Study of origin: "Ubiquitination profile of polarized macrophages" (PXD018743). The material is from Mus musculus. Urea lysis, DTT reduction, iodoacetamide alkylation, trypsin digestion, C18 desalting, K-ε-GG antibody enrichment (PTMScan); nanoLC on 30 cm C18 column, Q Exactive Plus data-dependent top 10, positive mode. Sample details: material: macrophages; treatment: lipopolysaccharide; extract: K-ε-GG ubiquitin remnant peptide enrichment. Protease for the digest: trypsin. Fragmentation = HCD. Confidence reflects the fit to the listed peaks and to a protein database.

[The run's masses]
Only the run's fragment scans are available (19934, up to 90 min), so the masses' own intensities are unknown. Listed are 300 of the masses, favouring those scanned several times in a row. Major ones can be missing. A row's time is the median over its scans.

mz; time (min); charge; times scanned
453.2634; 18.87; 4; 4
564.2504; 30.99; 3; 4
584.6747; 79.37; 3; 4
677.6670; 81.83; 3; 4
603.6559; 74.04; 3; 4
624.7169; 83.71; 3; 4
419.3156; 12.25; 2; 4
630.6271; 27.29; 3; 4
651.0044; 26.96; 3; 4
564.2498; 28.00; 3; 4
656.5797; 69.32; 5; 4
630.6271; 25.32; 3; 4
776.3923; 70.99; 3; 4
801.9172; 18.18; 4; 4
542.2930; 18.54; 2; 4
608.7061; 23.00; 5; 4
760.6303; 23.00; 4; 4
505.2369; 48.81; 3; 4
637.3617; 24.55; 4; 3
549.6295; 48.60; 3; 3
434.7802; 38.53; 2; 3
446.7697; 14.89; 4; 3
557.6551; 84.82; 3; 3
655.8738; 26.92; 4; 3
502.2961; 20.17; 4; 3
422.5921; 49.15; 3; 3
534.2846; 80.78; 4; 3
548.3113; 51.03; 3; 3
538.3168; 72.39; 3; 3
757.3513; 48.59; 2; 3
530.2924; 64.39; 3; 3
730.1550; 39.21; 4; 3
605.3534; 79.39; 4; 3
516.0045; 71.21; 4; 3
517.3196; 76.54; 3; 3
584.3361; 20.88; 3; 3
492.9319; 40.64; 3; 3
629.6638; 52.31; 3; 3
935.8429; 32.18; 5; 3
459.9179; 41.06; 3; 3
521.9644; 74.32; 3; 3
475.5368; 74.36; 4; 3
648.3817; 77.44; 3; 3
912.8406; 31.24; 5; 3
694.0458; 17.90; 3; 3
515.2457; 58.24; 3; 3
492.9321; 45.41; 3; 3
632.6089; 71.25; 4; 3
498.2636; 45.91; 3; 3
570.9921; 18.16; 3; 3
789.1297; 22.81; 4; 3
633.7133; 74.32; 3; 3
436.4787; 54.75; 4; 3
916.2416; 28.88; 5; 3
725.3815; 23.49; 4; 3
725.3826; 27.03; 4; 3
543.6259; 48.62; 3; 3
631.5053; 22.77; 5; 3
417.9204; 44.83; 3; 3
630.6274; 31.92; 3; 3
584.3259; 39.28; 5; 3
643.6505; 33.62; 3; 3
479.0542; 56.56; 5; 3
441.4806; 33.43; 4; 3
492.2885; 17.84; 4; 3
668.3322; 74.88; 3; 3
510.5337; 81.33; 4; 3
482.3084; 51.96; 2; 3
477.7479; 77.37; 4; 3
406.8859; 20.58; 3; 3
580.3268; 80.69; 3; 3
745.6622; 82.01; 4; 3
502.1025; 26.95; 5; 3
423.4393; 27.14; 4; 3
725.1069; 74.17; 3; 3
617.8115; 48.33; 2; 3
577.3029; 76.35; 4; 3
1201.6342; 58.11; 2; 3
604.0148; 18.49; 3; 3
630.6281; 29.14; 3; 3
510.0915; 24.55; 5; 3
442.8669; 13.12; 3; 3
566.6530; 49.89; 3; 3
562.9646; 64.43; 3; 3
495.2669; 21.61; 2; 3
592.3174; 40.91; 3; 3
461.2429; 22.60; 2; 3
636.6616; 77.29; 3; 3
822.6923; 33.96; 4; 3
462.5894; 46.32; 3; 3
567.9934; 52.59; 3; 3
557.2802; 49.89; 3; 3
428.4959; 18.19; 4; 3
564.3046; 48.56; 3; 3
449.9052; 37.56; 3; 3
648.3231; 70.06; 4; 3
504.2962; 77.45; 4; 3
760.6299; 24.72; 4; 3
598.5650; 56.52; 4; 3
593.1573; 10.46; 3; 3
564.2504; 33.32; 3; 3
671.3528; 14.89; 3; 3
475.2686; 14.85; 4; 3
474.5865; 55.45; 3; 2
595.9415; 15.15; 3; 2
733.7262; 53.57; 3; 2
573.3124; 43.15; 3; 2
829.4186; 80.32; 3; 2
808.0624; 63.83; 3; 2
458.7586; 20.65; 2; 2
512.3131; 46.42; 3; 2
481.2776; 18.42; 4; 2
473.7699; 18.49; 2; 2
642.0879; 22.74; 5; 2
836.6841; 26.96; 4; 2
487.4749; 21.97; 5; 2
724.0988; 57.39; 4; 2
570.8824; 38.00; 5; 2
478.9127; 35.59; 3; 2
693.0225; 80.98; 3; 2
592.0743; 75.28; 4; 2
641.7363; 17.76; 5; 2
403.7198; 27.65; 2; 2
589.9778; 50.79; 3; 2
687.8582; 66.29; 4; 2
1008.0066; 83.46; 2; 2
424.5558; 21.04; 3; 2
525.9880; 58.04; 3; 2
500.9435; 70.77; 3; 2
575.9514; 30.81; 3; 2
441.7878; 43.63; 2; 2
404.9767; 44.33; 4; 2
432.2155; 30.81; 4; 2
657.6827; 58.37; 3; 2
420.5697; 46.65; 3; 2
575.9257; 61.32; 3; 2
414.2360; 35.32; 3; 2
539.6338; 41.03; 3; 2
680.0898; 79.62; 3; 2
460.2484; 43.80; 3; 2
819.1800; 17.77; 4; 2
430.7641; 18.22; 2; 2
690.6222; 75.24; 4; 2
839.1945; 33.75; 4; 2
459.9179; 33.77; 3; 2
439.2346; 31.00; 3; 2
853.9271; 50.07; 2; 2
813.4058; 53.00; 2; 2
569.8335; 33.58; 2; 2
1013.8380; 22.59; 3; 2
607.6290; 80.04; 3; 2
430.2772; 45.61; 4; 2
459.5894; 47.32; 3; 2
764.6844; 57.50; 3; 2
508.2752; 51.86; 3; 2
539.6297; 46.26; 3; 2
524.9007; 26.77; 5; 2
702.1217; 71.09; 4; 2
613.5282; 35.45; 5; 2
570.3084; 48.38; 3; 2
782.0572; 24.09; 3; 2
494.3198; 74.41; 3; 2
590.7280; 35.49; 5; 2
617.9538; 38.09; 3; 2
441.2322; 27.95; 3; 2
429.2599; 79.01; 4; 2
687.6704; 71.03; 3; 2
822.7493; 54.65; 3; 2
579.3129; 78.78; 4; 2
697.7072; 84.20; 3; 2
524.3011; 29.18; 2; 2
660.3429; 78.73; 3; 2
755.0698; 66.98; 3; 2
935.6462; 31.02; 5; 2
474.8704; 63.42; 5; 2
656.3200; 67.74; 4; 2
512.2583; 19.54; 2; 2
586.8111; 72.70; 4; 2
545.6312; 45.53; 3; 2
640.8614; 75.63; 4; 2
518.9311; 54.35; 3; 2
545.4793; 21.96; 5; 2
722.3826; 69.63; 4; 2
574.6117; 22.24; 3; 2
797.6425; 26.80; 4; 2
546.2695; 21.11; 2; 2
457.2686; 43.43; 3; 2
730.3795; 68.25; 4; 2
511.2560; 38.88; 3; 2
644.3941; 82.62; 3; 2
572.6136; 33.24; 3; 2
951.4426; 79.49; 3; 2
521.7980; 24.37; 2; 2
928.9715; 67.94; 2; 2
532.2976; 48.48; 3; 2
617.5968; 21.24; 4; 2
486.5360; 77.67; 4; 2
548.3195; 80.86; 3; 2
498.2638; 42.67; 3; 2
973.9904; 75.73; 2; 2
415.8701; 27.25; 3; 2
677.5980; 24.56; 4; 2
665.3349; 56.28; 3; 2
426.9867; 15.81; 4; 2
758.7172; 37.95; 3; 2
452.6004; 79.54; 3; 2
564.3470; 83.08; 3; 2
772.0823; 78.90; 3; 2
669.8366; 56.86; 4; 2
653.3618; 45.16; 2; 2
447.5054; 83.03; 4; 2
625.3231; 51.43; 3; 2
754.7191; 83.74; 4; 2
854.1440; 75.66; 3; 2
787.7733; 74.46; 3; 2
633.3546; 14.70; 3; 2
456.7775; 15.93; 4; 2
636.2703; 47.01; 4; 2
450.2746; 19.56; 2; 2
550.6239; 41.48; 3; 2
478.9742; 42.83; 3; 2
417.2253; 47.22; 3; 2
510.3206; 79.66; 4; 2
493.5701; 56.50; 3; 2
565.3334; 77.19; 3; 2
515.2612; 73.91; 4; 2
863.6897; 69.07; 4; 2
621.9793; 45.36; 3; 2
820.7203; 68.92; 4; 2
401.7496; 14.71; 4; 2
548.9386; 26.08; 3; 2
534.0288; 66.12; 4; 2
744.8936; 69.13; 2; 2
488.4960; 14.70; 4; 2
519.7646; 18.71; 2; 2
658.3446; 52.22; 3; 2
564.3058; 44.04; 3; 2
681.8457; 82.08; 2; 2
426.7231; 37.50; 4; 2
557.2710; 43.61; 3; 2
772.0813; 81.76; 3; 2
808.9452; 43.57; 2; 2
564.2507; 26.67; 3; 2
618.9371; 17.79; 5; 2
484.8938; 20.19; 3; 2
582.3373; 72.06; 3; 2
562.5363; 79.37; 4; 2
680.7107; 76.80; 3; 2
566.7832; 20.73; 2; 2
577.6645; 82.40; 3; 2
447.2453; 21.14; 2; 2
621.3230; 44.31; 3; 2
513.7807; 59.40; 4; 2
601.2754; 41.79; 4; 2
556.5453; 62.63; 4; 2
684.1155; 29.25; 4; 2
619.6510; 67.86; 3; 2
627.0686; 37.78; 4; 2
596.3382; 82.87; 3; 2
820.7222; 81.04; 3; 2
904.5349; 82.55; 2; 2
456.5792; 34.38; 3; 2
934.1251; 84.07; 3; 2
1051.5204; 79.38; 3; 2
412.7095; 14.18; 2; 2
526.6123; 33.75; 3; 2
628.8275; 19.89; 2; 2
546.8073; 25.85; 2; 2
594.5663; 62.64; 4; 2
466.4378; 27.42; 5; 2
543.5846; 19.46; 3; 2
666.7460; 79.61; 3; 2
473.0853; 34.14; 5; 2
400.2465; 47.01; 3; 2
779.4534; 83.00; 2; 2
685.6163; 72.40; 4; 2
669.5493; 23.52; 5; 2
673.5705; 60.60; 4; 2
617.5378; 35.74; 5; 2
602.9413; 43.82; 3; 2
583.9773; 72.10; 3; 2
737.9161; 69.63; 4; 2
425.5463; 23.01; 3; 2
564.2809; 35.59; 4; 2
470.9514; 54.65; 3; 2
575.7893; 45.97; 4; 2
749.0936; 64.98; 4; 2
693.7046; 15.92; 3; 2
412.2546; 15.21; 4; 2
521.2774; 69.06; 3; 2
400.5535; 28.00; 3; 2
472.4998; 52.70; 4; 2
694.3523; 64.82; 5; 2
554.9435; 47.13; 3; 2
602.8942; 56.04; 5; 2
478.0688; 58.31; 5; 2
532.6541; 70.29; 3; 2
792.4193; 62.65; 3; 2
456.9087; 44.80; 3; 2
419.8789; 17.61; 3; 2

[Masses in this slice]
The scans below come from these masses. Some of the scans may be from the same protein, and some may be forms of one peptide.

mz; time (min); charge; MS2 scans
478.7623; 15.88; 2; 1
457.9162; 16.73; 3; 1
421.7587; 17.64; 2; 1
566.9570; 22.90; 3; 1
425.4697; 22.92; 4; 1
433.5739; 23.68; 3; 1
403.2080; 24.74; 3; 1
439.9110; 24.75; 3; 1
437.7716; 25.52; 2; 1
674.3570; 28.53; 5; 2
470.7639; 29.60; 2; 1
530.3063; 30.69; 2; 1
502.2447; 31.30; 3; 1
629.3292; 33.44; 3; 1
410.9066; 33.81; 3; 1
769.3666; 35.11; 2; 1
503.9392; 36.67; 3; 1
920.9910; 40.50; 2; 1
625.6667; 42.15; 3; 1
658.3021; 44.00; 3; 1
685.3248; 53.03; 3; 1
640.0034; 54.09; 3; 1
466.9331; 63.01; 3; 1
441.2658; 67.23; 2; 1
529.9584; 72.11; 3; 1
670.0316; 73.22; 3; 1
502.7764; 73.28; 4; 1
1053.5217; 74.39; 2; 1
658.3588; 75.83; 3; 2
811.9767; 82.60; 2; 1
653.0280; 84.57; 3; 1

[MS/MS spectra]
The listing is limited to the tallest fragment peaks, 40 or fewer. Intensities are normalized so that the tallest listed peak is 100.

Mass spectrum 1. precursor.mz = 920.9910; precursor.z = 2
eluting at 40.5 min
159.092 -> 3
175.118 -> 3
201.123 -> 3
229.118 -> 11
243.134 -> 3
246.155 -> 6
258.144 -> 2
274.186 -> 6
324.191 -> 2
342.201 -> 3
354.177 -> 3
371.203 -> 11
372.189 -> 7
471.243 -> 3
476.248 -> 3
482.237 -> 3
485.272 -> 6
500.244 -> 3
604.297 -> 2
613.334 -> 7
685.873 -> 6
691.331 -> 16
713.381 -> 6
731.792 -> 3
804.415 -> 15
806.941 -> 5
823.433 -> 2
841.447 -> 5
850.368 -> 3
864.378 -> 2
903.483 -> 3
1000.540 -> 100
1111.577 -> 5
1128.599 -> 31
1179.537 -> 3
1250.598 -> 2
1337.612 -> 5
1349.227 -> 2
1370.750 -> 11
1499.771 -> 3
Leading candidate: EVLEK(gg)QPVLSQTEAR
Confidence: very strong
Peak labels: 175.118 [y1]; 246.155 [y2]; 476.248 [y4]; 604.297 [y5]; 691.331 [y6]; 804.415 [y7]; 903.483 [y8]; 1000.540 [y9]; 1128.599 [y10]; 1370.750 [y11]; 685.873 [y11^2]; 1499.771 [y12]; 806.941 [y13^2]; 229.118 [b2]; 342.201 [b3]; 471.243 [b4]; 713.381 [b5]; 841.447 [b6]; 1111.577 [y10-NH3]; 324.191 [b3-H2O]; 823.433 [b6-H2O]; 201.123 [a2]; 243.134 [internal LE]; 354.177 [internal EK(gg)-H2O]; 371.203 [internal K(gg)Q]; 372.189 [internal EK(gg)]; 482.237 [internal EK(gg)Q-H2O]; 485.272 [internal LEK(gg)]; 500.244 [internal EK(gg)Q]

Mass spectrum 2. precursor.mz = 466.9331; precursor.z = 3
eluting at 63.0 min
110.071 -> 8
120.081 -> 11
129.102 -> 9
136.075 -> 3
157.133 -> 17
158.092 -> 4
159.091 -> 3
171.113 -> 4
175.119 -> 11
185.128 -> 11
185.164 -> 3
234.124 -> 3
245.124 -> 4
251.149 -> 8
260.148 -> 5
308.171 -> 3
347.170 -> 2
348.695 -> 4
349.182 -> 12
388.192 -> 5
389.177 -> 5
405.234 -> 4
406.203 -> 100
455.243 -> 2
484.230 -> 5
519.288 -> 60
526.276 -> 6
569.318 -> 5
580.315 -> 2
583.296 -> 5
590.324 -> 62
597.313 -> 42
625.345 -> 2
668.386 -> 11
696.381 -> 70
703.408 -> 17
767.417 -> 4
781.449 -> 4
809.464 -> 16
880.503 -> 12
Leading candidate: LHGFAAVLAIGSSR
Confidence: very strong
Peak labels: 175.119 [y1]; 349.182 [y3]; 406.203 [y4]; 519.288 [y5]; 260.148 [y5^2]; 590.324 [y6]; 703.408 [y7]; 251.149 [b2]; 308.171 [b3]; 455.243 [b4]; 526.276 [b5]; 597.313 [b6]; 696.381 [b7]; 348.695 [b7^2]; 809.464 [b8]; 405.234 [b8^2]; 880.503 [b9]; 569.318 [b12^2]; 158.092 [y1-NH3]; 245.124 [y2-NH3]; 388.192 [y4-H2O]; 389.177 [y4-NH3]; 668.386 [a7]; 157.133 [internal LA-CO]; 171.113 [internal AV]; 185.128 [internal LA]; 347.170 [internal GFAA]; 110.071 [immonium H]; 120.081 [immonium F]

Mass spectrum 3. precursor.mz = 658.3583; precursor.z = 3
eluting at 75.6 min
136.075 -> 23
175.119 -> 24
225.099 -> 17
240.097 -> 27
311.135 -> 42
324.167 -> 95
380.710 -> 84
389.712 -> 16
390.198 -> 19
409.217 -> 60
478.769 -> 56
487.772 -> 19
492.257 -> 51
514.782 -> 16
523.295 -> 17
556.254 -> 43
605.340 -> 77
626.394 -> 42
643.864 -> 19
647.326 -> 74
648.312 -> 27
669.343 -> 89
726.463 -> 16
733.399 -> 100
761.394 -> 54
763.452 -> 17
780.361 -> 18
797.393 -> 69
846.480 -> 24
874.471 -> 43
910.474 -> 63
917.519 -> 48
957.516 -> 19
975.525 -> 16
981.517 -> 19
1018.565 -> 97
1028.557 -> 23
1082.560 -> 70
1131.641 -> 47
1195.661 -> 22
Leading candidate: QQALSHILTALQIM(ox)YAR
Confidence: very strong
Peak labels: 175.119 [y1]; 409.217 [y3]; 556.254 [y4]; 669.343 [y5]; 797.393 [y6]; 910.474 [y7]; 981.517 [y8]; 1082.560 [y9]; 1195.661 [y10]; 389.712 [b7^2]; 492.257 [y4-CH4SO]; 605.340 [y5-CH4SO]; 733.399 [y6-CH4SO]; 780.361 [y6-NH3]; 846.480 [y7-CH4SO]; 917.519 [y8-CH4SO]; 1018.565 [y9-CH4SO]; 1131.641 [y10-CH4SO]; 240.097 [b2-NH3]; 311.135 [b3-NH3]; 647.326 [b6-H2O]; 648.312 [b6-NH3]; 324.167 [b6-H2O^2]; 761.394 [b7-NH3]; 380.710 [b7-H2O^2]; 874.471 [b8-NH3]; 975.525 [b9-NH3]; 487.772 [b9-H2O^2]; 523.295 [b10-H2O^2]; 643.864 [b12-H2O^2]; 225.099 [internal SH]; 136.075 [immonium Y]

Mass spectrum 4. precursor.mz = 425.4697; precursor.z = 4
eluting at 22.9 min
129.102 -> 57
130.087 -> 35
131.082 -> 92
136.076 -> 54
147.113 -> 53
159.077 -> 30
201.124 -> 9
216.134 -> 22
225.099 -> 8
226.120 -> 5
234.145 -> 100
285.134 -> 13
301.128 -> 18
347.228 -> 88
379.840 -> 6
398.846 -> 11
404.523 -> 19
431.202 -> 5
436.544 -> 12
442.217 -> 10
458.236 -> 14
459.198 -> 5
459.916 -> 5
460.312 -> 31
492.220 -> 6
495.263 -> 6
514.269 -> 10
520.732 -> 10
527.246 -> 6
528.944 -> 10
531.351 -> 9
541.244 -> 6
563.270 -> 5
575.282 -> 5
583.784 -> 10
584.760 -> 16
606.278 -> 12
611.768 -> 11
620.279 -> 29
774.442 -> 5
Leading candidate: SAYHSHK(gg)DQALLSK
Confidence: very strong
Peak labels: 147.113 [y1]; 234.145 [y2]; 347.228 [y3]; 460.312 [y4]; 531.351 [y5]; 774.442 [y7]; 459.916 [y11^3]; 514.269 [y12^3]; 159.077 [b2]; 459.198 [b4]; 520.732 [b8^2]; 584.760 [b9^2]; 620.279 [b10^2]; 129.102 [y1-H2O]; 130.087 [y1-NH3]; 216.134 [y2-H2O]; 611.768 [b10-NH3^2]; 131.082 [a2]; 431.202 [a4]; 201.124 [internal LS]; 225.099 [internal HS]; 301.128 [internal YH]; 136.076 [immonium Y]

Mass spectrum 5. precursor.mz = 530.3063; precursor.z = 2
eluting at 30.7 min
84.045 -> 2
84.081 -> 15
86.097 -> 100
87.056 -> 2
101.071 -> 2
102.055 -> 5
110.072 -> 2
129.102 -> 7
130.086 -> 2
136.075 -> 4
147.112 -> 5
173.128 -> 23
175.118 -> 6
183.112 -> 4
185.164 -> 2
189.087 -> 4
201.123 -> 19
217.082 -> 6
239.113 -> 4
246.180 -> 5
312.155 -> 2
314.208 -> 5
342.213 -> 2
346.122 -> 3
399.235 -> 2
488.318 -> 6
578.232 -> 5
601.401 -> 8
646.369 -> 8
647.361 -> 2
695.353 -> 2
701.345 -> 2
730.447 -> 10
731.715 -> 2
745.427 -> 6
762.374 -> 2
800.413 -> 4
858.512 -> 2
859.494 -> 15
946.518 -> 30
Leading candidate: ISEELK(gg)VK
Confidence: very strong
Peak labels: 147.112 [y1]; 246.180 [y2]; 488.318 [y3]; 601.401 [y4]; 730.447 [y5]; 859.494 [y6]; 946.518 [y7]; 201.123 [b2]; 129.102 [y1-H2O]; 130.086 [y1-NH3]; 183.112 [b2-H2O]; 312.155 [b3-H2O]; 173.128 [a2]; 189.087 [internal SE-CO]; 217.082 [internal SE]; 342.213 [internal K(gg)V]; 346.122 [internal SEE]; 84.045 [immonium E-H2O]; 84.081 [immonium K-NH3]; 86.097 [immonium L/I]; 102.055 [immonium E]

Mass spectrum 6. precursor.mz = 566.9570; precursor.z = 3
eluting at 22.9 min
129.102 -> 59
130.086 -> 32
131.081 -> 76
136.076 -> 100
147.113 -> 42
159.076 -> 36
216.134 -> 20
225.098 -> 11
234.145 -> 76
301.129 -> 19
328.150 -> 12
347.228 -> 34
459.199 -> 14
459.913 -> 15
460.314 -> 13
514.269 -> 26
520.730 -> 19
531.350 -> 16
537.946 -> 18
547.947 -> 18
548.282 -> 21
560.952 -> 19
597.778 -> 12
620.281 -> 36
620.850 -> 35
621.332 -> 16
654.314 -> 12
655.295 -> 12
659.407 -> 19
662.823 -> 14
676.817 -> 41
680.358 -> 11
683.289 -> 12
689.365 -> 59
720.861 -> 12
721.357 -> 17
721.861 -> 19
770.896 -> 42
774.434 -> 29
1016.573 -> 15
Same neutral mass as scan 4, at another charge and at about the same time. Recurring here: scan 4's y1, y2, y3, y4, y5, y7, y11^3 and y12^3.
Leading candidate: SAYHSHK(gg)DQALLSK
Confidence: very strong
Peak labels: 147.113 [y1]; 234.145 [y2]; 347.228 [y3]; 460.314 [y4]; 531.350 [y5]; 659.407 [y6]; 774.434 [y7]; 1016.573 [y8]; 689.365 [y11^2]; 459.913 [y11^3]; 770.896 [y12^2]; 514.269 [y12^3]; 537.946 [y13^3]; 159.076 [b2]; 459.199 [b4]; 683.289 [b6]; 520.730 [b8^2]; 620.281 [b10^2]; 676.817 [b11^2]; 129.102 [y1-H2O]; 130.086 [y1-NH3]; 216.134 [y2-H2O]; 680.358 [y11-H2O^2]; 131.081 [a2]; 655.295 [a6]; 560.952 [p-H2O^3]; 225.098 [internal HS]; 301.129 [internal YH]; 136.076 [immonium Y]

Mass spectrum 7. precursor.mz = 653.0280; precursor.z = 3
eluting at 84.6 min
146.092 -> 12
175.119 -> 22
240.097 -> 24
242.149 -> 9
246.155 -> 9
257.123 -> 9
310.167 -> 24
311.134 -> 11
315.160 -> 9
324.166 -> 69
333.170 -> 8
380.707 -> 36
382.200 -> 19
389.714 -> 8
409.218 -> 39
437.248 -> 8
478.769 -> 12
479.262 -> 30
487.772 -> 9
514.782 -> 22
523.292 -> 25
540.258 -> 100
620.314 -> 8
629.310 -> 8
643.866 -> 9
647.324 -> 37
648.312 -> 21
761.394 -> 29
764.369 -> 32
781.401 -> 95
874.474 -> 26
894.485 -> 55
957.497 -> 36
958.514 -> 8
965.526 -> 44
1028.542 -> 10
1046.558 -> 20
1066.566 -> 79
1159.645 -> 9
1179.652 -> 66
Relative to scan 3, the neutral mass is about 15.99 Da lighter. Shared peaks include scan 3's b7^2, y1 and y3. Moved by the same mass: that scan's y4 to 540.258, y6 to 781.401, y7 to 894.485, y8 to 965.526, y9 to 1066.566.
Leading candidate: QQALSHILTALQIMYAR
Confidence: very strong
Peak labels: 175.119 [y1]; 246.155 [y2]; 409.218 [y3]; 540.258 [y4]; 781.401 [y6]; 894.485 [y7]; 965.526 [y8]; 1066.566 [y9]; 1179.652 [y10]; 257.123 [b2]; 333.170 [b6^2]; 389.714 [b7^2]; 764.369 [y6-NH3]; 240.097 [b2-NH3]; 311.134 [b3-NH3]; 647.324 [b6-H2O]; 648.312 [b6-NH3]; 324.166 [b6-H2O^2]; 761.394 [b7-NH3]; 380.707 [b7-H2O^2]; 874.474 [b8-NH3]; 437.248 [b8-H2O^2]; 487.772 [b9-H2O^2]; 1046.558 [b10-NH3]; 523.292 [b10-H2O^2]; 1159.645 [b11-NH3]; 643.866 [b12-H2O^2]; 242.149 [internal LQ]

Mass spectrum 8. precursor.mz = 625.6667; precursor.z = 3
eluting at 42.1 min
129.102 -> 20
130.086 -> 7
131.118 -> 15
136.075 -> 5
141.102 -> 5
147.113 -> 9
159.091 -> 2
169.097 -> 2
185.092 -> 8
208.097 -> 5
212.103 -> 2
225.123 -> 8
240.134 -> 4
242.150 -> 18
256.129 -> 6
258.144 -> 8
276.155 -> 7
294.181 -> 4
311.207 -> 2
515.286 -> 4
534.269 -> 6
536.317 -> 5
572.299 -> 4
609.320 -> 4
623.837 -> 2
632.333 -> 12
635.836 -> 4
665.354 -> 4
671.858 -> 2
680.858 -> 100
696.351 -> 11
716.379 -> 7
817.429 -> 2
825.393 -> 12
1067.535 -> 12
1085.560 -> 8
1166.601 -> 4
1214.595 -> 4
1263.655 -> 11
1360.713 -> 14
Leading candidate: IQTTAPPVK(gg)ESSFVEK
Confidence: very strong
Peak labels: 147.113 [y1]; 276.155 [y2]; 609.320 [y5]; 696.351 [y6]; 825.393 [y7]; 1067.535 [y8]; 534.269 [y8^2]; 1166.601 [y9]; 1263.655 [y10]; 632.333 [y10^2]; 1360.713 [y11]; 680.858 [y11^2]; 716.379 [y12^2]; 817.429 [y14^2]; 242.150 [b2]; 515.286 [b5]; 129.102 [y1-H2O]; 130.086 [y1-NH3]; 258.144 [y2-H2O]; 671.858 [y11-H2O^2]; 225.123 [b2-NH3]; 141.102 [internal AP-CO]; 169.097 [internal AP]; 294.181 [internal PPV]; 536.317 [internal PPVK(gg)]

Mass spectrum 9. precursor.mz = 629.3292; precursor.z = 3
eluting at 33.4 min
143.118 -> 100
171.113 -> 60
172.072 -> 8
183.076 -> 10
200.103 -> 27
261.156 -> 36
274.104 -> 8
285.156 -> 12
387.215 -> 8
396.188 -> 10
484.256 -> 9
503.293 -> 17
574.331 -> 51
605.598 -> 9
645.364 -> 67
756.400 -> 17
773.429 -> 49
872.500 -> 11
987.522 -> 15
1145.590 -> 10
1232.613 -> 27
Leading candidate: AVAQGNLSSADVQAAK(gg)NK
Confidence: very strong
Peak labels: 261.156 [y2]; 503.293 [y3]; 574.331 [y4]; 645.364 [y5]; 773.429 [y6]; 387.215 [y6^2]; 872.500 [y7]; 987.522 [y8]; 1145.590 [y10]; 1232.613 [y11]; 171.113 [b2]; 756.400 [y6-NH3]; 143.118 [a2]; 172.072 [internal GN]; 200.103 [internal AQ]; 274.104 [internal SAD]; 285.156 [internal GNL]

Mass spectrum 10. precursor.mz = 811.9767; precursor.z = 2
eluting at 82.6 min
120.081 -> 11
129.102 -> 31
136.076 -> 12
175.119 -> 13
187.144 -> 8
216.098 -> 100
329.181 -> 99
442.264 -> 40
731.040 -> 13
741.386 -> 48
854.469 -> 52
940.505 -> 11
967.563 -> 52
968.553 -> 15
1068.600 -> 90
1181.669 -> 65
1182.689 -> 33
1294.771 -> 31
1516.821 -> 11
Leading candidate: TNLLLTLLSTSYRK
Confidence: very strong
Peak labels: 741.386 [y6]; 854.469 [y7]; 967.563 [y8]; 1068.600 [y9]; 1294.771 [y11]; 216.098 [b2]; 329.181 [b3]; 442.264 [b4]; 129.102 [y1-H2O]; 136.076 [immonium Y]

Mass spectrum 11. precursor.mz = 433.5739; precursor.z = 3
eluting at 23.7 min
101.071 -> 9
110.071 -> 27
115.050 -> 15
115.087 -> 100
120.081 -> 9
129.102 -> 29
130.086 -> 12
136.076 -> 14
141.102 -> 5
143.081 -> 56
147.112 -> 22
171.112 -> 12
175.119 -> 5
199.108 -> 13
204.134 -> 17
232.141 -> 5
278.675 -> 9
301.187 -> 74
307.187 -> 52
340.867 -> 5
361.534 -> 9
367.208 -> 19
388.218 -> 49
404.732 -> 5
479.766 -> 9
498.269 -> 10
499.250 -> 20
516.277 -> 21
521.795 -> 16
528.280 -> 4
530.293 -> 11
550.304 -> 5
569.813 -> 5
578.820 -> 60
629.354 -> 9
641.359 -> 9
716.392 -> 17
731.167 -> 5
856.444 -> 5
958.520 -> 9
Leading candidate: AAPTK(gg)SLQSPGK
Confidence: very strong
Peak labels: 147.112 [y1]; 204.134 [y2]; 301.187 [y3]; 388.218 [y4]; 516.277 [y5]; 629.354 [y6]; 716.392 [y7]; 479.766 [y8^2]; 530.293 [y9^2]; 578.820 [y10^2]; 143.081 [b2]; 129.102 [y1-H2O]; 130.086 [y1-NH3]; 498.269 [y5-H2O]; 499.250 [y5-NH3]; 569.813 [y10-H2O^2]; 115.087 [a2]; 171.112 [internal PT-CO]; 199.108 [internal PT]; 528.280 [internal PTK(gg)S]; 641.359 [internal PTK(gg)SL]; 101.071 [immonium Q]

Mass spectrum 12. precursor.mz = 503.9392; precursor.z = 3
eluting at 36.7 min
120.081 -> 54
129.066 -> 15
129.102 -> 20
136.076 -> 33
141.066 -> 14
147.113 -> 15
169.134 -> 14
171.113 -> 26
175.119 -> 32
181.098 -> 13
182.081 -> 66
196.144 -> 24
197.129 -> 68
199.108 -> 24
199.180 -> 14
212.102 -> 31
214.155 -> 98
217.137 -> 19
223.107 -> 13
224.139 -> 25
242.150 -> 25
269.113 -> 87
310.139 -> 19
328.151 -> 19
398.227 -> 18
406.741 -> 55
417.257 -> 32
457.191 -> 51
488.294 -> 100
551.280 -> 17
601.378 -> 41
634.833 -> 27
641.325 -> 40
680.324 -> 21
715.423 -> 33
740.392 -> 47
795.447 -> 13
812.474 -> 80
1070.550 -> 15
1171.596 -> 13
Leading candidate: QLPTEEPNIAK(gg)R
Confidence: very strong
Peak labels: 175.119 [y1]; 417.257 [y2]; 488.294 [y3]; 601.378 [y4]; 715.423 [y5]; 812.474 [y6]; 406.741 [y6^2]; 1070.550 [y8]; 1171.596 [y9]; 634.833 [y10^2]; 242.150 [b2]; 795.447 [y6-NH3]; 398.227 [y6-NH3^2]; 224.139 [b2-H2O]; 551.280 [b5-H2O]; 680.324 [b6-H2O]; 214.155 [a2]; 171.113 [internal PT-CO]; 181.098 [internal PT-H2O]; 199.108 [internal PT]; 212.102 [internal PN]; 310.139 [internal PTE-H2O]; 328.151 [internal PTE]; 457.191 [internal PTEE]

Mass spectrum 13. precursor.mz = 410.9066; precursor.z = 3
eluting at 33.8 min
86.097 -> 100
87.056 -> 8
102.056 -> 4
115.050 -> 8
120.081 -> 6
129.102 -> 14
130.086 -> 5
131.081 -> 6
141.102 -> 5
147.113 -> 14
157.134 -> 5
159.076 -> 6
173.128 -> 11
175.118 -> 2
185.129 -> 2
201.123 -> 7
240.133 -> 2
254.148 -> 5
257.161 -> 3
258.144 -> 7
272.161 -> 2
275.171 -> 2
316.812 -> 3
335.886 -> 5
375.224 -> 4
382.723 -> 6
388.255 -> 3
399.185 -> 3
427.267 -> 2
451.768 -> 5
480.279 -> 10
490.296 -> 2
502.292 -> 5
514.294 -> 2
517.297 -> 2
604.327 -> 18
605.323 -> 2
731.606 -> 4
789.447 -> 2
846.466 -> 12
Leading candidate: ISALK(gg)SEIQK
Confidence: very strong
Peak labels: 147.113 [y1]; 275.171 [y2]; 388.255 [y3]; 517.297 [y4]; 604.327 [y5]; 846.466 [y6]; 480.279 [y7^2]; 201.123 [b2]; 272.161 [b3]; 129.102 [y1-H2O]; 130.086 [y1-NH3]; 257.161 [y2-H2O]; 258.144 [y2-NH3]; 254.148 [b3-H2O]; 173.128 [a2]; 131.081 [internal SA-CO]; 157.134 [internal AL-CO]; 159.076 [internal SA]; 185.129 [internal AL]; 427.267 [internal ALK(gg)]; 514.294 [internal SALK(gg)]; 86.097 [immonium L/I]; 102.056 [immonium E]

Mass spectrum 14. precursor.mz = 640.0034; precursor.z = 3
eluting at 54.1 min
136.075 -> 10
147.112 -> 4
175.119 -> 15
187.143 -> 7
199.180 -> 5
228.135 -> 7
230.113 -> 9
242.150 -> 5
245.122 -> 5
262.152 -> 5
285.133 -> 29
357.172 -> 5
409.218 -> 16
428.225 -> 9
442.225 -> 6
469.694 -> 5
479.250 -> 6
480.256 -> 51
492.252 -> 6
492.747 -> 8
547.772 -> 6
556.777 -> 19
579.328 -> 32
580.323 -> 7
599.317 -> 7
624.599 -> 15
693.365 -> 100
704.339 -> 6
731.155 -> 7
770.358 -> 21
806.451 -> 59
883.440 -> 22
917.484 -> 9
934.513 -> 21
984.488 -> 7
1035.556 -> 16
Leading candidate: FHK(gg)DGALTQLNVAFSR
Confidence: very strong
Peak labels: 175.119 [y1]; 262.152 [y2]; 409.218 [y3]; 480.256 [y4]; 579.328 [y5]; 693.365 [y6]; 806.451 [y7]; 934.513 [y8]; 1035.556 [y9]; 285.133 [b2]; 770.358 [b6]; 883.440 [b7]; 442.225 [b7^2]; 984.488 [b8]; 492.747 [b8^2]; 556.777 [b9^2]; 245.122 [y2-NH3]; 917.484 [y8-NH3]; 547.772 [b9-H2O^2]; 228.135 [internal LN]; 230.113 [internal TQ]; 242.150 [internal QL]

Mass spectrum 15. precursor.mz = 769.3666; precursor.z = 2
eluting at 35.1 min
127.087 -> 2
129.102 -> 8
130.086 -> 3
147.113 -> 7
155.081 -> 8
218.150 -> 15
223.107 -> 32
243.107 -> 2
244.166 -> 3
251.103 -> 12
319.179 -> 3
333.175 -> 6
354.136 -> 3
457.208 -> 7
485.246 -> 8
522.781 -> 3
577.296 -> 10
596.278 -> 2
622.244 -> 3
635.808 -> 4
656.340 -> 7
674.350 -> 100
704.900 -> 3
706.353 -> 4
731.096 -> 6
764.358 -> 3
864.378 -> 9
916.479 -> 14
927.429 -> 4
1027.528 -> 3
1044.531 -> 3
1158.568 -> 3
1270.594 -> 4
Leading candidate: SYENQK(gg)PPFDAK
Confidence: very strong
Peak labels: 147.113 [y1]; 218.150 [y2]; 333.175 [y3]; 577.296 [y5]; 674.350 [y6]; 916.479 [y7]; 1044.531 [y8]; 522.781 [y8^2]; 1158.568 [y9]; 251.103 [b2]; 622.244 [b5]; 864.378 [b6]; 129.102 [y1-H2O]; 130.086 [y1-NH3]; 656.340 [y6-H2O]; 1027.528 [y8-NH3]; 1270.594 [y10-NH3]; 635.808 [y10-NH3^2]; 223.107 [a2]; 243.107 [internal NQ]; 457.208 [internal PPFD]; 485.246 [internal NQK(gg)]

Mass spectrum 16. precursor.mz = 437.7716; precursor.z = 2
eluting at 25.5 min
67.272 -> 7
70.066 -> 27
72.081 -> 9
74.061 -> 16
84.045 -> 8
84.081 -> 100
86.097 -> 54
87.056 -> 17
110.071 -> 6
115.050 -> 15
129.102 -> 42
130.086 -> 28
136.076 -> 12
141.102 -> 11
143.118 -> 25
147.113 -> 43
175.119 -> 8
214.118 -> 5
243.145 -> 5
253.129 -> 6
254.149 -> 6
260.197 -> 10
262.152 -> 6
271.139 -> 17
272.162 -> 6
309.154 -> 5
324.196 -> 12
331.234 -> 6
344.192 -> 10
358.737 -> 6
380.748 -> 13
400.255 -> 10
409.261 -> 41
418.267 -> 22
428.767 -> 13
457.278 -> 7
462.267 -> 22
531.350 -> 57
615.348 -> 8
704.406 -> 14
Leading candidate: TK(gg)ISALK
Confidence: very strong
Peak labels: 147.113 [y1]; 260.197 [y2]; 331.234 [y3]; 418.267 [y4]; 531.350 [y5]; 344.192 [b2]; 457.278 [b3]; 615.348 [b5]; 129.102 [y1-H2O]; 130.086 [y1-NH3]; 400.255 [y4-H2O]; 74.061 [a1]; 428.767 [p-H2O^2]; 254.149 [internal ISA-H2O]; 272.162 [internal ISA]; 84.081 [immonium K-NH3]; 86.097 [immonium L/I]

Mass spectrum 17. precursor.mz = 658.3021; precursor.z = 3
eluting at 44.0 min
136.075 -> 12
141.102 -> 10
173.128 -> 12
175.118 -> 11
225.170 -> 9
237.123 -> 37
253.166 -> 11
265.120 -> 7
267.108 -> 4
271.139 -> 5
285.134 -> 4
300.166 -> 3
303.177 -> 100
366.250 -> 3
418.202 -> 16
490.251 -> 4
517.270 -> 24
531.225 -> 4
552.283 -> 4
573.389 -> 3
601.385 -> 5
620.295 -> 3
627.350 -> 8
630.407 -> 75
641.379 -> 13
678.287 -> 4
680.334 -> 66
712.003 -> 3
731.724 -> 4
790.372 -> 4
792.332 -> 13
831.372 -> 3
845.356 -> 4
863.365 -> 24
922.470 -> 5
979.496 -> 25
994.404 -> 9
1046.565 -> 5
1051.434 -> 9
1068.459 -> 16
Leading candidate: TYEHFNAMGK(gg)YVDQR
Confidence: very strong
Peak labels: 175.118 [y1]; 303.177 [y2]; 418.202 [y3]; 517.270 [y4]; 680.334 [y5]; 922.470 [y6]; 979.496 [y7]; 490.251 [y7^2]; 790.372 [y12^2]; 265.120 [b2]; 531.225 [b4]; 678.287 [b5]; 792.332 [b6]; 863.365 [b7]; 994.404 [b8]; 1051.434 [b9]; 845.356 [b7-H2O]; 237.123 [a2]; 267.108 [internal EH]; 285.134 [internal HF]; 300.166 [internal GK(gg)]; 136.075 [immonium Y]

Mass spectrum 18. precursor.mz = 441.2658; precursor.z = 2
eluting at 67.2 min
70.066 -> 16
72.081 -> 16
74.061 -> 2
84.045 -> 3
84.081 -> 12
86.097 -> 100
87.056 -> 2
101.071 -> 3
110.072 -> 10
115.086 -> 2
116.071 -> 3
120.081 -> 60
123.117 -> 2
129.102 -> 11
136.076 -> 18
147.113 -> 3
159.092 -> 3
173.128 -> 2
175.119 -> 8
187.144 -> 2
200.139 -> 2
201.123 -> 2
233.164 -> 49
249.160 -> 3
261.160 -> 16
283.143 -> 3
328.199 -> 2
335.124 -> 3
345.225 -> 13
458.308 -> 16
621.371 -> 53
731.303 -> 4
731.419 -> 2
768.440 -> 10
Leading candidate: IFYIGLR
Confidence: weak
Close rivals: LFYLGIR (weak)
The I/L forms fit the peaks equally well.
Peak labels under the best match: 175.119 [y1]; 345.225 [y3]; 458.308 [y4]; 621.371 [y5]; 768.440 [y6]; 261.160 [b2]; 328.199 [y3-NH3]; 233.164 [a2]; 86.097 [immonium L/I]; 120.081 [immonium F]; 136.076 [immonium Y]

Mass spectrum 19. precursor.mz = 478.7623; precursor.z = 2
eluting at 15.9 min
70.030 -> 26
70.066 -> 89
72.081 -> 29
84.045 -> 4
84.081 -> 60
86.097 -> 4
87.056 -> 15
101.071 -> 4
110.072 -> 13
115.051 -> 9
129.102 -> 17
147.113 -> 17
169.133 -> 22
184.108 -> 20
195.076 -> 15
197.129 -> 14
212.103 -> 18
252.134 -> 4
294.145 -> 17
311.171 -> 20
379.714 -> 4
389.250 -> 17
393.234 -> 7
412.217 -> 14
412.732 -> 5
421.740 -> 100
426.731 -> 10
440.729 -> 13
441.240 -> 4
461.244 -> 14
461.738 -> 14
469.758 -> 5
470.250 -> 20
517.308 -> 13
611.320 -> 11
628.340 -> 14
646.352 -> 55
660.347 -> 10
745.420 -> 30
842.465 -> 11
Leading candidate: NPVEQK(gg)K
Confidence: very strong
Peak labels: 147.113 [y1]; 389.250 [y2]; 517.308 [y3]; 646.352 [y4]; 745.420 [y5]; 842.465 [y6]; 421.740 [y6^2]; 212.103 [b2]; 311.171 [b3]; 129.102 [y1-H2O]; 628.340 [y4-H2O]; 412.732 [y6-H2O^2]; 195.076 [b2-NH3]; 294.145 [b3-NH3]; 87.056 [a1]; 184.108 [a2]; 469.758 [p-H2O^2]; 470.250 [p-NH3^2]; 169.133 [internal PV-CO]; 197.129 [internal PV]; 70.066 [immonium P]; 72.081 [immonium V]; 84.045 [immonium E-H2O]; 84.081 [immonium K-NH3]; 101.071 [immonium Q]

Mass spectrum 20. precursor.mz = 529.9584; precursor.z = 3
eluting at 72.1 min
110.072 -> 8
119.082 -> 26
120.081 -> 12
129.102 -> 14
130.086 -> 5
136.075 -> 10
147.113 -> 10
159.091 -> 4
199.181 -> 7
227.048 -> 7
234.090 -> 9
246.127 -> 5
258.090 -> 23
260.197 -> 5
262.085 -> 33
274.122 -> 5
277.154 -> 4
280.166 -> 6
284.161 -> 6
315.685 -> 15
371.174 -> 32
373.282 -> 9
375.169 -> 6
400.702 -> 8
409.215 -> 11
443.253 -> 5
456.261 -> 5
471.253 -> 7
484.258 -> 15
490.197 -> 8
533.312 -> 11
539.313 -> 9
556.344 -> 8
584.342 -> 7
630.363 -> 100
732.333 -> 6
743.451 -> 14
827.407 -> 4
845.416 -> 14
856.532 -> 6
Leading candidate: TC(cam)LDK(gg)LLPC(cam)LLK
Confidence: very strong
Peak labels: 147.113 [y1]; 260.197 [y2]; 373.282 [y3]; 533.312 [y4]; 630.363 [y5]; 315.685 [y5^2]; 743.451 [y6]; 856.532 [y7]; 262.085 [b2]; 375.169 [b3]; 490.197 [b4]; 732.333 [b5]; 845.416 [b6]; 129.102 [y1-H2O]; 130.086 [y1-NH3]; 827.407 [b6-H2O]; 234.090 [a2]; 246.127 [internal C(cam)L-CO]; 258.090 [internal PC(cam)]; 274.122 [internal C(cam)L]; 371.174 [internal LPC(cam)]; 471.253 [internal LDK(gg)]; 484.258 [internal LLPC(cam)]; 584.342 [internal LDK(gg)L]

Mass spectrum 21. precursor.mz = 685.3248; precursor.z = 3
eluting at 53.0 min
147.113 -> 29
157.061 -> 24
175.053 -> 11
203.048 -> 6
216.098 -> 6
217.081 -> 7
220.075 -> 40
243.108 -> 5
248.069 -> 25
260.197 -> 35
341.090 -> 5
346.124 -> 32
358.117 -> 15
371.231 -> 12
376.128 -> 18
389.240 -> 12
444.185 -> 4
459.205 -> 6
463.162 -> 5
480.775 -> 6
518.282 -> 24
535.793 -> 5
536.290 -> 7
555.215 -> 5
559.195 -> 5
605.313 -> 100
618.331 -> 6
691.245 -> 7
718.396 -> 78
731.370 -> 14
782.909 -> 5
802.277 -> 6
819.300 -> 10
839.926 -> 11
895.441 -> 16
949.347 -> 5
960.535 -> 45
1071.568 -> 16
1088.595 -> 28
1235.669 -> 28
Leading candidate: C(cam)SQSNNQFQK(gg)ISEELK
Confidence: very strong
Peak labels: 147.113 [y1]; 260.197 [y2]; 389.240 [y3]; 518.282 [y4]; 605.313 [y5]; 718.396 [y6]; 960.535 [y7]; 480.775 [y7^2]; 1088.595 [y8]; 1235.669 [y9]; 618.331 [y9^2]; 839.926 [y13^2]; 248.069 [b2]; 376.128 [b3]; 463.162 [b4]; 691.245 [b6]; 819.300 [b7]; 371.231 [y3-H2O]; 1071.568 [y8-NH3]; 535.793 [y8-H2O^2]; 536.290 [y8-NH3^2]; 895.441 [y14-NH3^2]; 358.117 [b3-H2O]; 559.195 [b5-H2O]; 802.277 [b7-NH3]; 949.347 [b8-NH3]; 220.075 [a2]; 216.098 [internal SQ]; 217.081 [internal SE]; 243.108 [internal NQ]; 346.124 [internal SEE]; 444.185 [internal QSNN]; 459.205 [internal ISEE]

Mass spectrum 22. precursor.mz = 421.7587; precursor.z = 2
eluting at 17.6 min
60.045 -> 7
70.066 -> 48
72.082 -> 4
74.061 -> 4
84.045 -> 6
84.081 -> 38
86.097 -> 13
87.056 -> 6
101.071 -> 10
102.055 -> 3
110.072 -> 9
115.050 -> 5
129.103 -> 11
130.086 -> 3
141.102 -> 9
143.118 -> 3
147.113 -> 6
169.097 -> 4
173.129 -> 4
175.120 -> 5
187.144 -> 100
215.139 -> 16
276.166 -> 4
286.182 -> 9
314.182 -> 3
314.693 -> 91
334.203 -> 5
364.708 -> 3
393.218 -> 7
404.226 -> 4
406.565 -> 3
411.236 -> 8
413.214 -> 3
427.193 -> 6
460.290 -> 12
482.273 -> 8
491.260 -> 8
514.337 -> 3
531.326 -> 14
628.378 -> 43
Leading candidate: TLPAK(gg)AK
Confidence: moderate
Peak labels: 147.113 [y1]; 460.290 [y3]; 531.326 [y4]; 628.378 [y5]; 314.693 [y5^2]; 215.139 [b2]; 129.103 [y1-H2O]; 130.086 [y1-NH3]; 74.061 [a1]; 187.144 [a2]; 141.102 [internal PA-CO]; 169.097 [internal PA]; 314.182 [internal AK(gg)]; 411.236 [internal PAK(gg)]; 482.273 [internal PAK(gg)A]; 70.066 [immonium P]; 84.081 [immonium K-NH3]; 86.097 [immonium L/I]

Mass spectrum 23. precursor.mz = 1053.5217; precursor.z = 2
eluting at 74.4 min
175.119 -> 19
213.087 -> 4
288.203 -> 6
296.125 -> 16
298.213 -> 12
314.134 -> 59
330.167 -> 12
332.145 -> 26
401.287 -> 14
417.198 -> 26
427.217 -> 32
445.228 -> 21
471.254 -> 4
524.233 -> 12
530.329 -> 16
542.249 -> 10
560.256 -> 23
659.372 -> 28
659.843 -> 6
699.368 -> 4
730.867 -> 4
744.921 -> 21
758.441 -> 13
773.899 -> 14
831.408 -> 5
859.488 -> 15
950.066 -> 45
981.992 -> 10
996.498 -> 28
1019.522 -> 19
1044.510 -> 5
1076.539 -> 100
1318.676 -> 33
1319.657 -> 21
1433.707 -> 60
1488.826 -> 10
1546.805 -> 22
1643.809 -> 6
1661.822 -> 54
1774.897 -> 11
Leading candidate: (ac)-TSTLDLDK(gg)GC(cam)TVEELLR
Confidence: very strong
Peak labels: 175.119 [y1]; 288.203 [y2]; 401.287 [y3]; 530.329 [y4]; 659.372 [y5]; 758.441 [y6]; 859.488 [y7]; 1019.522 [y8]; 1076.539 [y9]; 1318.676 [y10]; 659.843 [y10^2]; 1433.707 [y11]; 773.899 [y12^2]; 1661.822 [y13]; 831.408 [y13^2]; 1774.897 [y14]; 981.992 [y16^2]; 332.145 [b3]; 445.228 [b4]; 560.256 [b5]; 1643.809 [y13-H2O]; 213.087 [b2-H2O]; 314.134 [b3-H2O]; 427.217 [b4-H2O]; 542.249 [b5-H2O]; 1044.510 [p-H2O^2]; 330.167 [internal TLD]; 417.198 [internal STLD]; 471.254 [internal LDK(gg)]

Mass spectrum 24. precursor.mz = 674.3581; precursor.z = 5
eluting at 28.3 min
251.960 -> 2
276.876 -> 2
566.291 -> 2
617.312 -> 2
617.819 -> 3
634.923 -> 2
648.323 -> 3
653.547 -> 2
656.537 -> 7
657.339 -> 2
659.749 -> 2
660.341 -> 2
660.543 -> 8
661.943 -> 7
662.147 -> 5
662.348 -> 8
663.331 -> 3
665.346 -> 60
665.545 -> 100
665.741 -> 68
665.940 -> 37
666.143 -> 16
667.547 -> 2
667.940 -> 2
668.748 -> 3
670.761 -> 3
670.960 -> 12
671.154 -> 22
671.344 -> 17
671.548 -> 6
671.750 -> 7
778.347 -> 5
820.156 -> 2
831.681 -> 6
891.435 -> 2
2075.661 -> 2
Leading candidate: no peptide assigned

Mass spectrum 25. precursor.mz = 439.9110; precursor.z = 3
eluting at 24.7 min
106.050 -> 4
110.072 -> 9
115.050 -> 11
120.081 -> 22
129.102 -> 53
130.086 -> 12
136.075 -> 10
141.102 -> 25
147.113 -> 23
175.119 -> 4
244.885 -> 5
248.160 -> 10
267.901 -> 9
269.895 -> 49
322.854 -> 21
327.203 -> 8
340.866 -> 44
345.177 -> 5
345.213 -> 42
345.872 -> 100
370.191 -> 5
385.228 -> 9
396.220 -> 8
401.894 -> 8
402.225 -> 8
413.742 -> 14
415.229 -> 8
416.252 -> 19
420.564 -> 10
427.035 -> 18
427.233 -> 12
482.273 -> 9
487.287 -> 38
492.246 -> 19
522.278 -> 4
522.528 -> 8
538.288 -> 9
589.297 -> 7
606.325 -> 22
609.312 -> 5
Leading candidate: KTDFPK(gg)AAPTK
Confidence: very strong
Peak labels: 147.113 [y1]; 248.160 [y2]; 345.213 [y3]; 416.252 [y4]; 487.287 [y5]; 413.742 [y7^2]; 345.177 [b3]; 492.246 [b4]; 589.297 [b5]; 129.102 [y1-H2O]; 130.086 [y1-NH3]; 327.203 [y3-H2O]; 482.273 [internal PK(gg)AA]; 120.081 [immonium F]

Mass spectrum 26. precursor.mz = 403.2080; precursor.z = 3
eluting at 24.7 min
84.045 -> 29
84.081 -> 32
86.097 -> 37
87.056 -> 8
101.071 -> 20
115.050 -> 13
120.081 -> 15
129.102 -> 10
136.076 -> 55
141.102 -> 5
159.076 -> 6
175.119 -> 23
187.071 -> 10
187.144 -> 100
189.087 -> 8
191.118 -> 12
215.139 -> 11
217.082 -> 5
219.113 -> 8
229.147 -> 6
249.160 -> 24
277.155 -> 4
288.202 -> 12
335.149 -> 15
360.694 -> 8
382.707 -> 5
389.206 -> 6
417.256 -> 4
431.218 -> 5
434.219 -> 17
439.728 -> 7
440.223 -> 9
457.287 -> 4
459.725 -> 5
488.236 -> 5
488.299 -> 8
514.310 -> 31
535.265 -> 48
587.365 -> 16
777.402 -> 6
Leading candidate: TIDTK(gg)TVC(cam)R
Confidence: very strong
Peak labels: 175.119 [y1]; 335.149 [y2]; 434.219 [y3]; 535.265 [y4]; 777.402 [y5]; 389.206 [y5^2]; 439.728 [y6^2]; 215.139 [b2]; 431.218 [b4]; 488.236 [y7-H2O^2]; 187.144 [a2]; 189.087 [internal DT-CO]; 217.082 [internal DT]; 86.097 [immonium L/I]

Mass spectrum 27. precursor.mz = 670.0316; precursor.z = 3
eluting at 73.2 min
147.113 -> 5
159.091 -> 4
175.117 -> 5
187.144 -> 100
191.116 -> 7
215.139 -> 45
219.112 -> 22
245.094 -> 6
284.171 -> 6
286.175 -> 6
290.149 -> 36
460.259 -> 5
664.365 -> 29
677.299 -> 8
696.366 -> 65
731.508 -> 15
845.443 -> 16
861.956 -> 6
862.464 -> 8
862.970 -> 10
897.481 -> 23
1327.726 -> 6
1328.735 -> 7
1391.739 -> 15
Leading candidate: TLAFAIPM(ox)IHSVLQWHK
Confidence: strong
Peak labels: 147.113 [y1]; 284.171 [y2]; 897.481 [y7]; 1391.739 [y11]; 696.366 [y11^2]; 861.956 [y14^2]; 215.139 [b2]; 286.175 [b3]; 862.970 [b15^2]; 1327.726 [y11-CH4SO]; 664.365 [y11-CH4SO^2]; 187.144 [a2]; 191.116 [internal AF-CO]; 219.112 [internal AF]; 245.094 [internal PM(ox)]; 290.149 [internal AFA]; 159.091 [immonium W]; 862.464 [y14^2 iso1]; 1328.735 [y11-CH4SO iso1]

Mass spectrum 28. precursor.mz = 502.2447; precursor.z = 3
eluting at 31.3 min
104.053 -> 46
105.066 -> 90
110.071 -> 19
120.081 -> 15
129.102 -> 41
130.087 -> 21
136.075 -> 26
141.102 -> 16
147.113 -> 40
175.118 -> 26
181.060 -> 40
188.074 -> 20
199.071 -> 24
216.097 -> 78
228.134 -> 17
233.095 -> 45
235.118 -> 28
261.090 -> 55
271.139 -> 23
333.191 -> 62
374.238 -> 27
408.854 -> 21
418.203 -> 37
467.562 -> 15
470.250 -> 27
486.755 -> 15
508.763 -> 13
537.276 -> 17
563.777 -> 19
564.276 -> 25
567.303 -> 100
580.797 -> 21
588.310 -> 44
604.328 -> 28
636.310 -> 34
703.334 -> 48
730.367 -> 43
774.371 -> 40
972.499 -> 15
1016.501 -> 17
Leading candidate: SQESTK(gg)YPHWK
Confidence: very strong
Peak labels: 147.113 [y1]; 333.191 [y2]; 470.250 [y3]; 567.303 [y4]; 730.367 [y5]; 972.499 [y6]; 486.755 [y6^2]; 537.276 [y7^2]; 580.797 [y8^2]; 216.097 [b2]; 129.102 [y1-H2O]; 130.087 [y1-NH3]; 636.310 [y9-H2O^2]; 199.071 [b2-NH3]; 235.118 [internal PH]; 110.071 [immonium H]; 136.075 [immonium Y]

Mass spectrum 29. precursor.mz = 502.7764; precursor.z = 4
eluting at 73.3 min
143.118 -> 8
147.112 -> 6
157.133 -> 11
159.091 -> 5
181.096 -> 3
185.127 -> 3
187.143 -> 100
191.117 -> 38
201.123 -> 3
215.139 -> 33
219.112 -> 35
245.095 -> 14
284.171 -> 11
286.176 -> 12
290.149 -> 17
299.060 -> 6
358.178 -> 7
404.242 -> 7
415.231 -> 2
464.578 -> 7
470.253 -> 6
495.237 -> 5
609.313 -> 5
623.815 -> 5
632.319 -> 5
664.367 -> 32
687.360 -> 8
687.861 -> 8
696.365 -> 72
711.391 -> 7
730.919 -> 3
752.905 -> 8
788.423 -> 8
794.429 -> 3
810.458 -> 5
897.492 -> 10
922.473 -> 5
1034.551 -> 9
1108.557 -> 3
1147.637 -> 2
Same neutral mass as scan 27, in a different charge state and at about the same time. The peaks in common include that scan's b2, b3, y1, y2, y7 and y11^2.
Leading candidate: TLAFAIPM(ox)IHSVLQWHK
Confidence: very strong
Peak labels: 147.112 [y1]; 284.171 [y2]; 470.253 [y3]; 711.391 [y5]; 810.458 [y6]; 897.492 [y7]; 1034.551 [y8]; 1147.637 [y9]; 696.365 [y11^2]; 464.578 [y11^3]; 752.905 [y12^2]; 788.423 [y13^2]; 215.139 [b2]; 286.176 [b3]; 664.367 [y11-CH4SO^2]; 687.360 [y11-H2O^2]; 415.231 [b4-H2O]; 187.143 [a2]; 157.133 [internal LA-CO]; 185.127 [internal LA]; 191.117 [internal AF-CO]; 219.112 [internal AF]; 245.095 [internal PM(ox)]; 290.149 [internal AFA]; 358.178 [internal IPM(ox)]; 495.237 [internal PM(ox)IH]; 159.091 [immonium W]; 687.861 [y11-H2O^2 iso1]

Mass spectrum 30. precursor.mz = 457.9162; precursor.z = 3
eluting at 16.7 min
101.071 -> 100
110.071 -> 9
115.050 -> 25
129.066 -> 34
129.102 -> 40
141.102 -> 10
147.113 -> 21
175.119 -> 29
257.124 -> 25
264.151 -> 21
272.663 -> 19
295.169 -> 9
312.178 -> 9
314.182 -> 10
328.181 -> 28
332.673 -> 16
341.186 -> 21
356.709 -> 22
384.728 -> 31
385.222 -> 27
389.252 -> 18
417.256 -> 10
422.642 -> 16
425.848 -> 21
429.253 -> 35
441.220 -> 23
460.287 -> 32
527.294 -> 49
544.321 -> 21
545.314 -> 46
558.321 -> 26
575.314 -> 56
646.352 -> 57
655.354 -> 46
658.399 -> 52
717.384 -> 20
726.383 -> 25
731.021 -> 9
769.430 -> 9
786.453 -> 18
Leading candidate: LREQQAADAK(gg)K
Confidence: very strong
Peak labels: 147.113 [y1]; 389.252 [y2]; 460.287 [y3]; 575.314 [y4]; 646.352 [y5]; 717.384 [y6]; 527.294 [b4]; 264.151 [b4^2]; 655.354 [b5]; 328.181 [b5^2]; 726.383 [b6]; 129.102 [y1-H2O]; 101.071 [immonium Q]

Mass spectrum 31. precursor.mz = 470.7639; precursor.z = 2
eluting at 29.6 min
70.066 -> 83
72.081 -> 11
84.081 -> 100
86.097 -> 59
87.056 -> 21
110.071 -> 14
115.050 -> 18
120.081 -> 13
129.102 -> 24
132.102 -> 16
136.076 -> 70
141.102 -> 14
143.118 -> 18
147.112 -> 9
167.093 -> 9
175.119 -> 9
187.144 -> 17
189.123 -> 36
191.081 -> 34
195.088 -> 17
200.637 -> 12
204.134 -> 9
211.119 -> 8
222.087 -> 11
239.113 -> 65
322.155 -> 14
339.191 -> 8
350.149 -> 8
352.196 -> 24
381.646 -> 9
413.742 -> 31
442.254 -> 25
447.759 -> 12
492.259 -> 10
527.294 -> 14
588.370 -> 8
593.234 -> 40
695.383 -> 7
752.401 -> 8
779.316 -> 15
Leading candidate: THLGTK(gg)GL
Confidence: very strong
Peak labels: 132.102 [y1]; 189.123 [y2]; 239.113 [b2]; 352.196 [b3]; 752.401 [b6]; 492.259 [b5-H2O]; 211.119 [a2]; 86.097 [immonium L/I]; 110.071 [immonium H]

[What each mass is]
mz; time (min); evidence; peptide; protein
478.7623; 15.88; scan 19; NPVEQK(gg)K; Rasgrp2
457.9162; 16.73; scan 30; LREQQAADAK(gg)K; Arfgap2
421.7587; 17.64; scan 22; TLPAK(gg)AK (uncertain); Ubr4, if the peptide is right
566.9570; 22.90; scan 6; SAYHSHK(gg)DQALLSK; Ubr4
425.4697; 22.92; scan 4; SAYHSHK(gg)DQALLSK; Ubr4
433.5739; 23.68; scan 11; AAPTK(gg)SLQSPGK; Il4r
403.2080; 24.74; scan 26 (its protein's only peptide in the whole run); TIDTK(gg)TVC(cam)R; Cdca7l (rests on one peptide)
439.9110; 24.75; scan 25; KTDFPK(gg)AAPTK; Il4r
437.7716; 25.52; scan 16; TK(gg)ISALK; Abr
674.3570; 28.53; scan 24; unknown; -
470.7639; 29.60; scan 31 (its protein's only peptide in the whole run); THLGTK(gg)GL; Sp2 (rests on one peptide)
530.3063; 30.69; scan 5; ISEELK(gg)VK; Abr
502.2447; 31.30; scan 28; SQESTK(gg)YPHWK; Il4r
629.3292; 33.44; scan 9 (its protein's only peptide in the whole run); AVAQGNLSSADVQAAK(gg)NK; Uqcrc2 (rests on one peptide)
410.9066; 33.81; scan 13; ISALK(gg)SEIQK; Abr
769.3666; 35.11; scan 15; SYENQK(gg)PPFDAK; Por
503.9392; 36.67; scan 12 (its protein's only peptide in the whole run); QLPTEEPNIAK(gg)R; Ier3 (rests on one peptide)
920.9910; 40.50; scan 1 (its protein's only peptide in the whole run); EVLEK(gg)QPVLSQTEAR; Psmb4 (rests on one peptide)
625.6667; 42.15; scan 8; IQTTAPPVK(gg)ESSFVEK; Por
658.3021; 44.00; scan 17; TYEHFNAMGK(gg)YVDQR; Por
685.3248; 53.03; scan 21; C(cam)SQSNNQFQK(gg)ISEELK; Abr
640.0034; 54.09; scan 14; FHK(gg)DGALTQLNVAFSR; Por
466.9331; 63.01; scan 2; LHGFAAVLAIGSSR; Ubr4
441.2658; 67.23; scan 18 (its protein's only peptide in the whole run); IFYIGLR (I or L uncertain); Pithd1 (or a close relative) (rests on one peptide)
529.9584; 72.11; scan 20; TC(cam)LDK(gg)LLPC(cam)LLK; Il4r
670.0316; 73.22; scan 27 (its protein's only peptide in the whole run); TLAFAIPM(ox)IHSVLQWHK; Ddx24 (rests on one peptide)
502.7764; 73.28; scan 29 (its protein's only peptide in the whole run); TLAFAIPM(ox)IHSVLQWHK; Ddx24 (rests on one peptide)
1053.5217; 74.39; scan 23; (ac)-TSTLDLDK(gg)GC(cam)TVEELLR; Rasgrp2
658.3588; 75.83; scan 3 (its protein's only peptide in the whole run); QQALSHILTALQIM(ox)YAR; Herc2 (rests on one peptide)
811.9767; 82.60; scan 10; TNLLLTLLSTSYRK; Ubr4
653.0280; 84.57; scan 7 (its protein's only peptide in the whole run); QQALSHILTALQIMYAR; Herc2 (rests on one peptide)

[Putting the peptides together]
- Scans 2, 4, 6 and 10: 3 peptides of E3 ubiquitin-protein ligase UBR4 (Ubr4, A2AN08). These scans cover residues 531-544, 1194-1207 and 2535-2548 of its 5180 residues. Scan 22 may belong here too.
- Scans 5, 13, 16 and 21: 4 peptides of Active breakpoint cluster region-related protein (Abr, Q5SSL4). These scans cover residues 201-218 and 382-393 of its 859 residues.
- Scans 8, 14, 15 and 17: 4 peptides of NADPH--cytochrome P450 reductase (Por, P37040). These scans cover residues 57-72, 177-191, 268-279 and 582-597 of its 678 residues.
- Scans 11, 20, 25 and 28: 4 peptides of Interleukin-4 receptor subunit alpha (Il4r, P16382). These scans cover residues 294-316 and 322-339 of its 810 residues.
- Scans 19 and 23: 2 peptides of RAS guanyl-releasing protein 2 (Rasgrp2, Q9QUG9). These scans cover residues 2-18 and 137-143 of its 608 residues.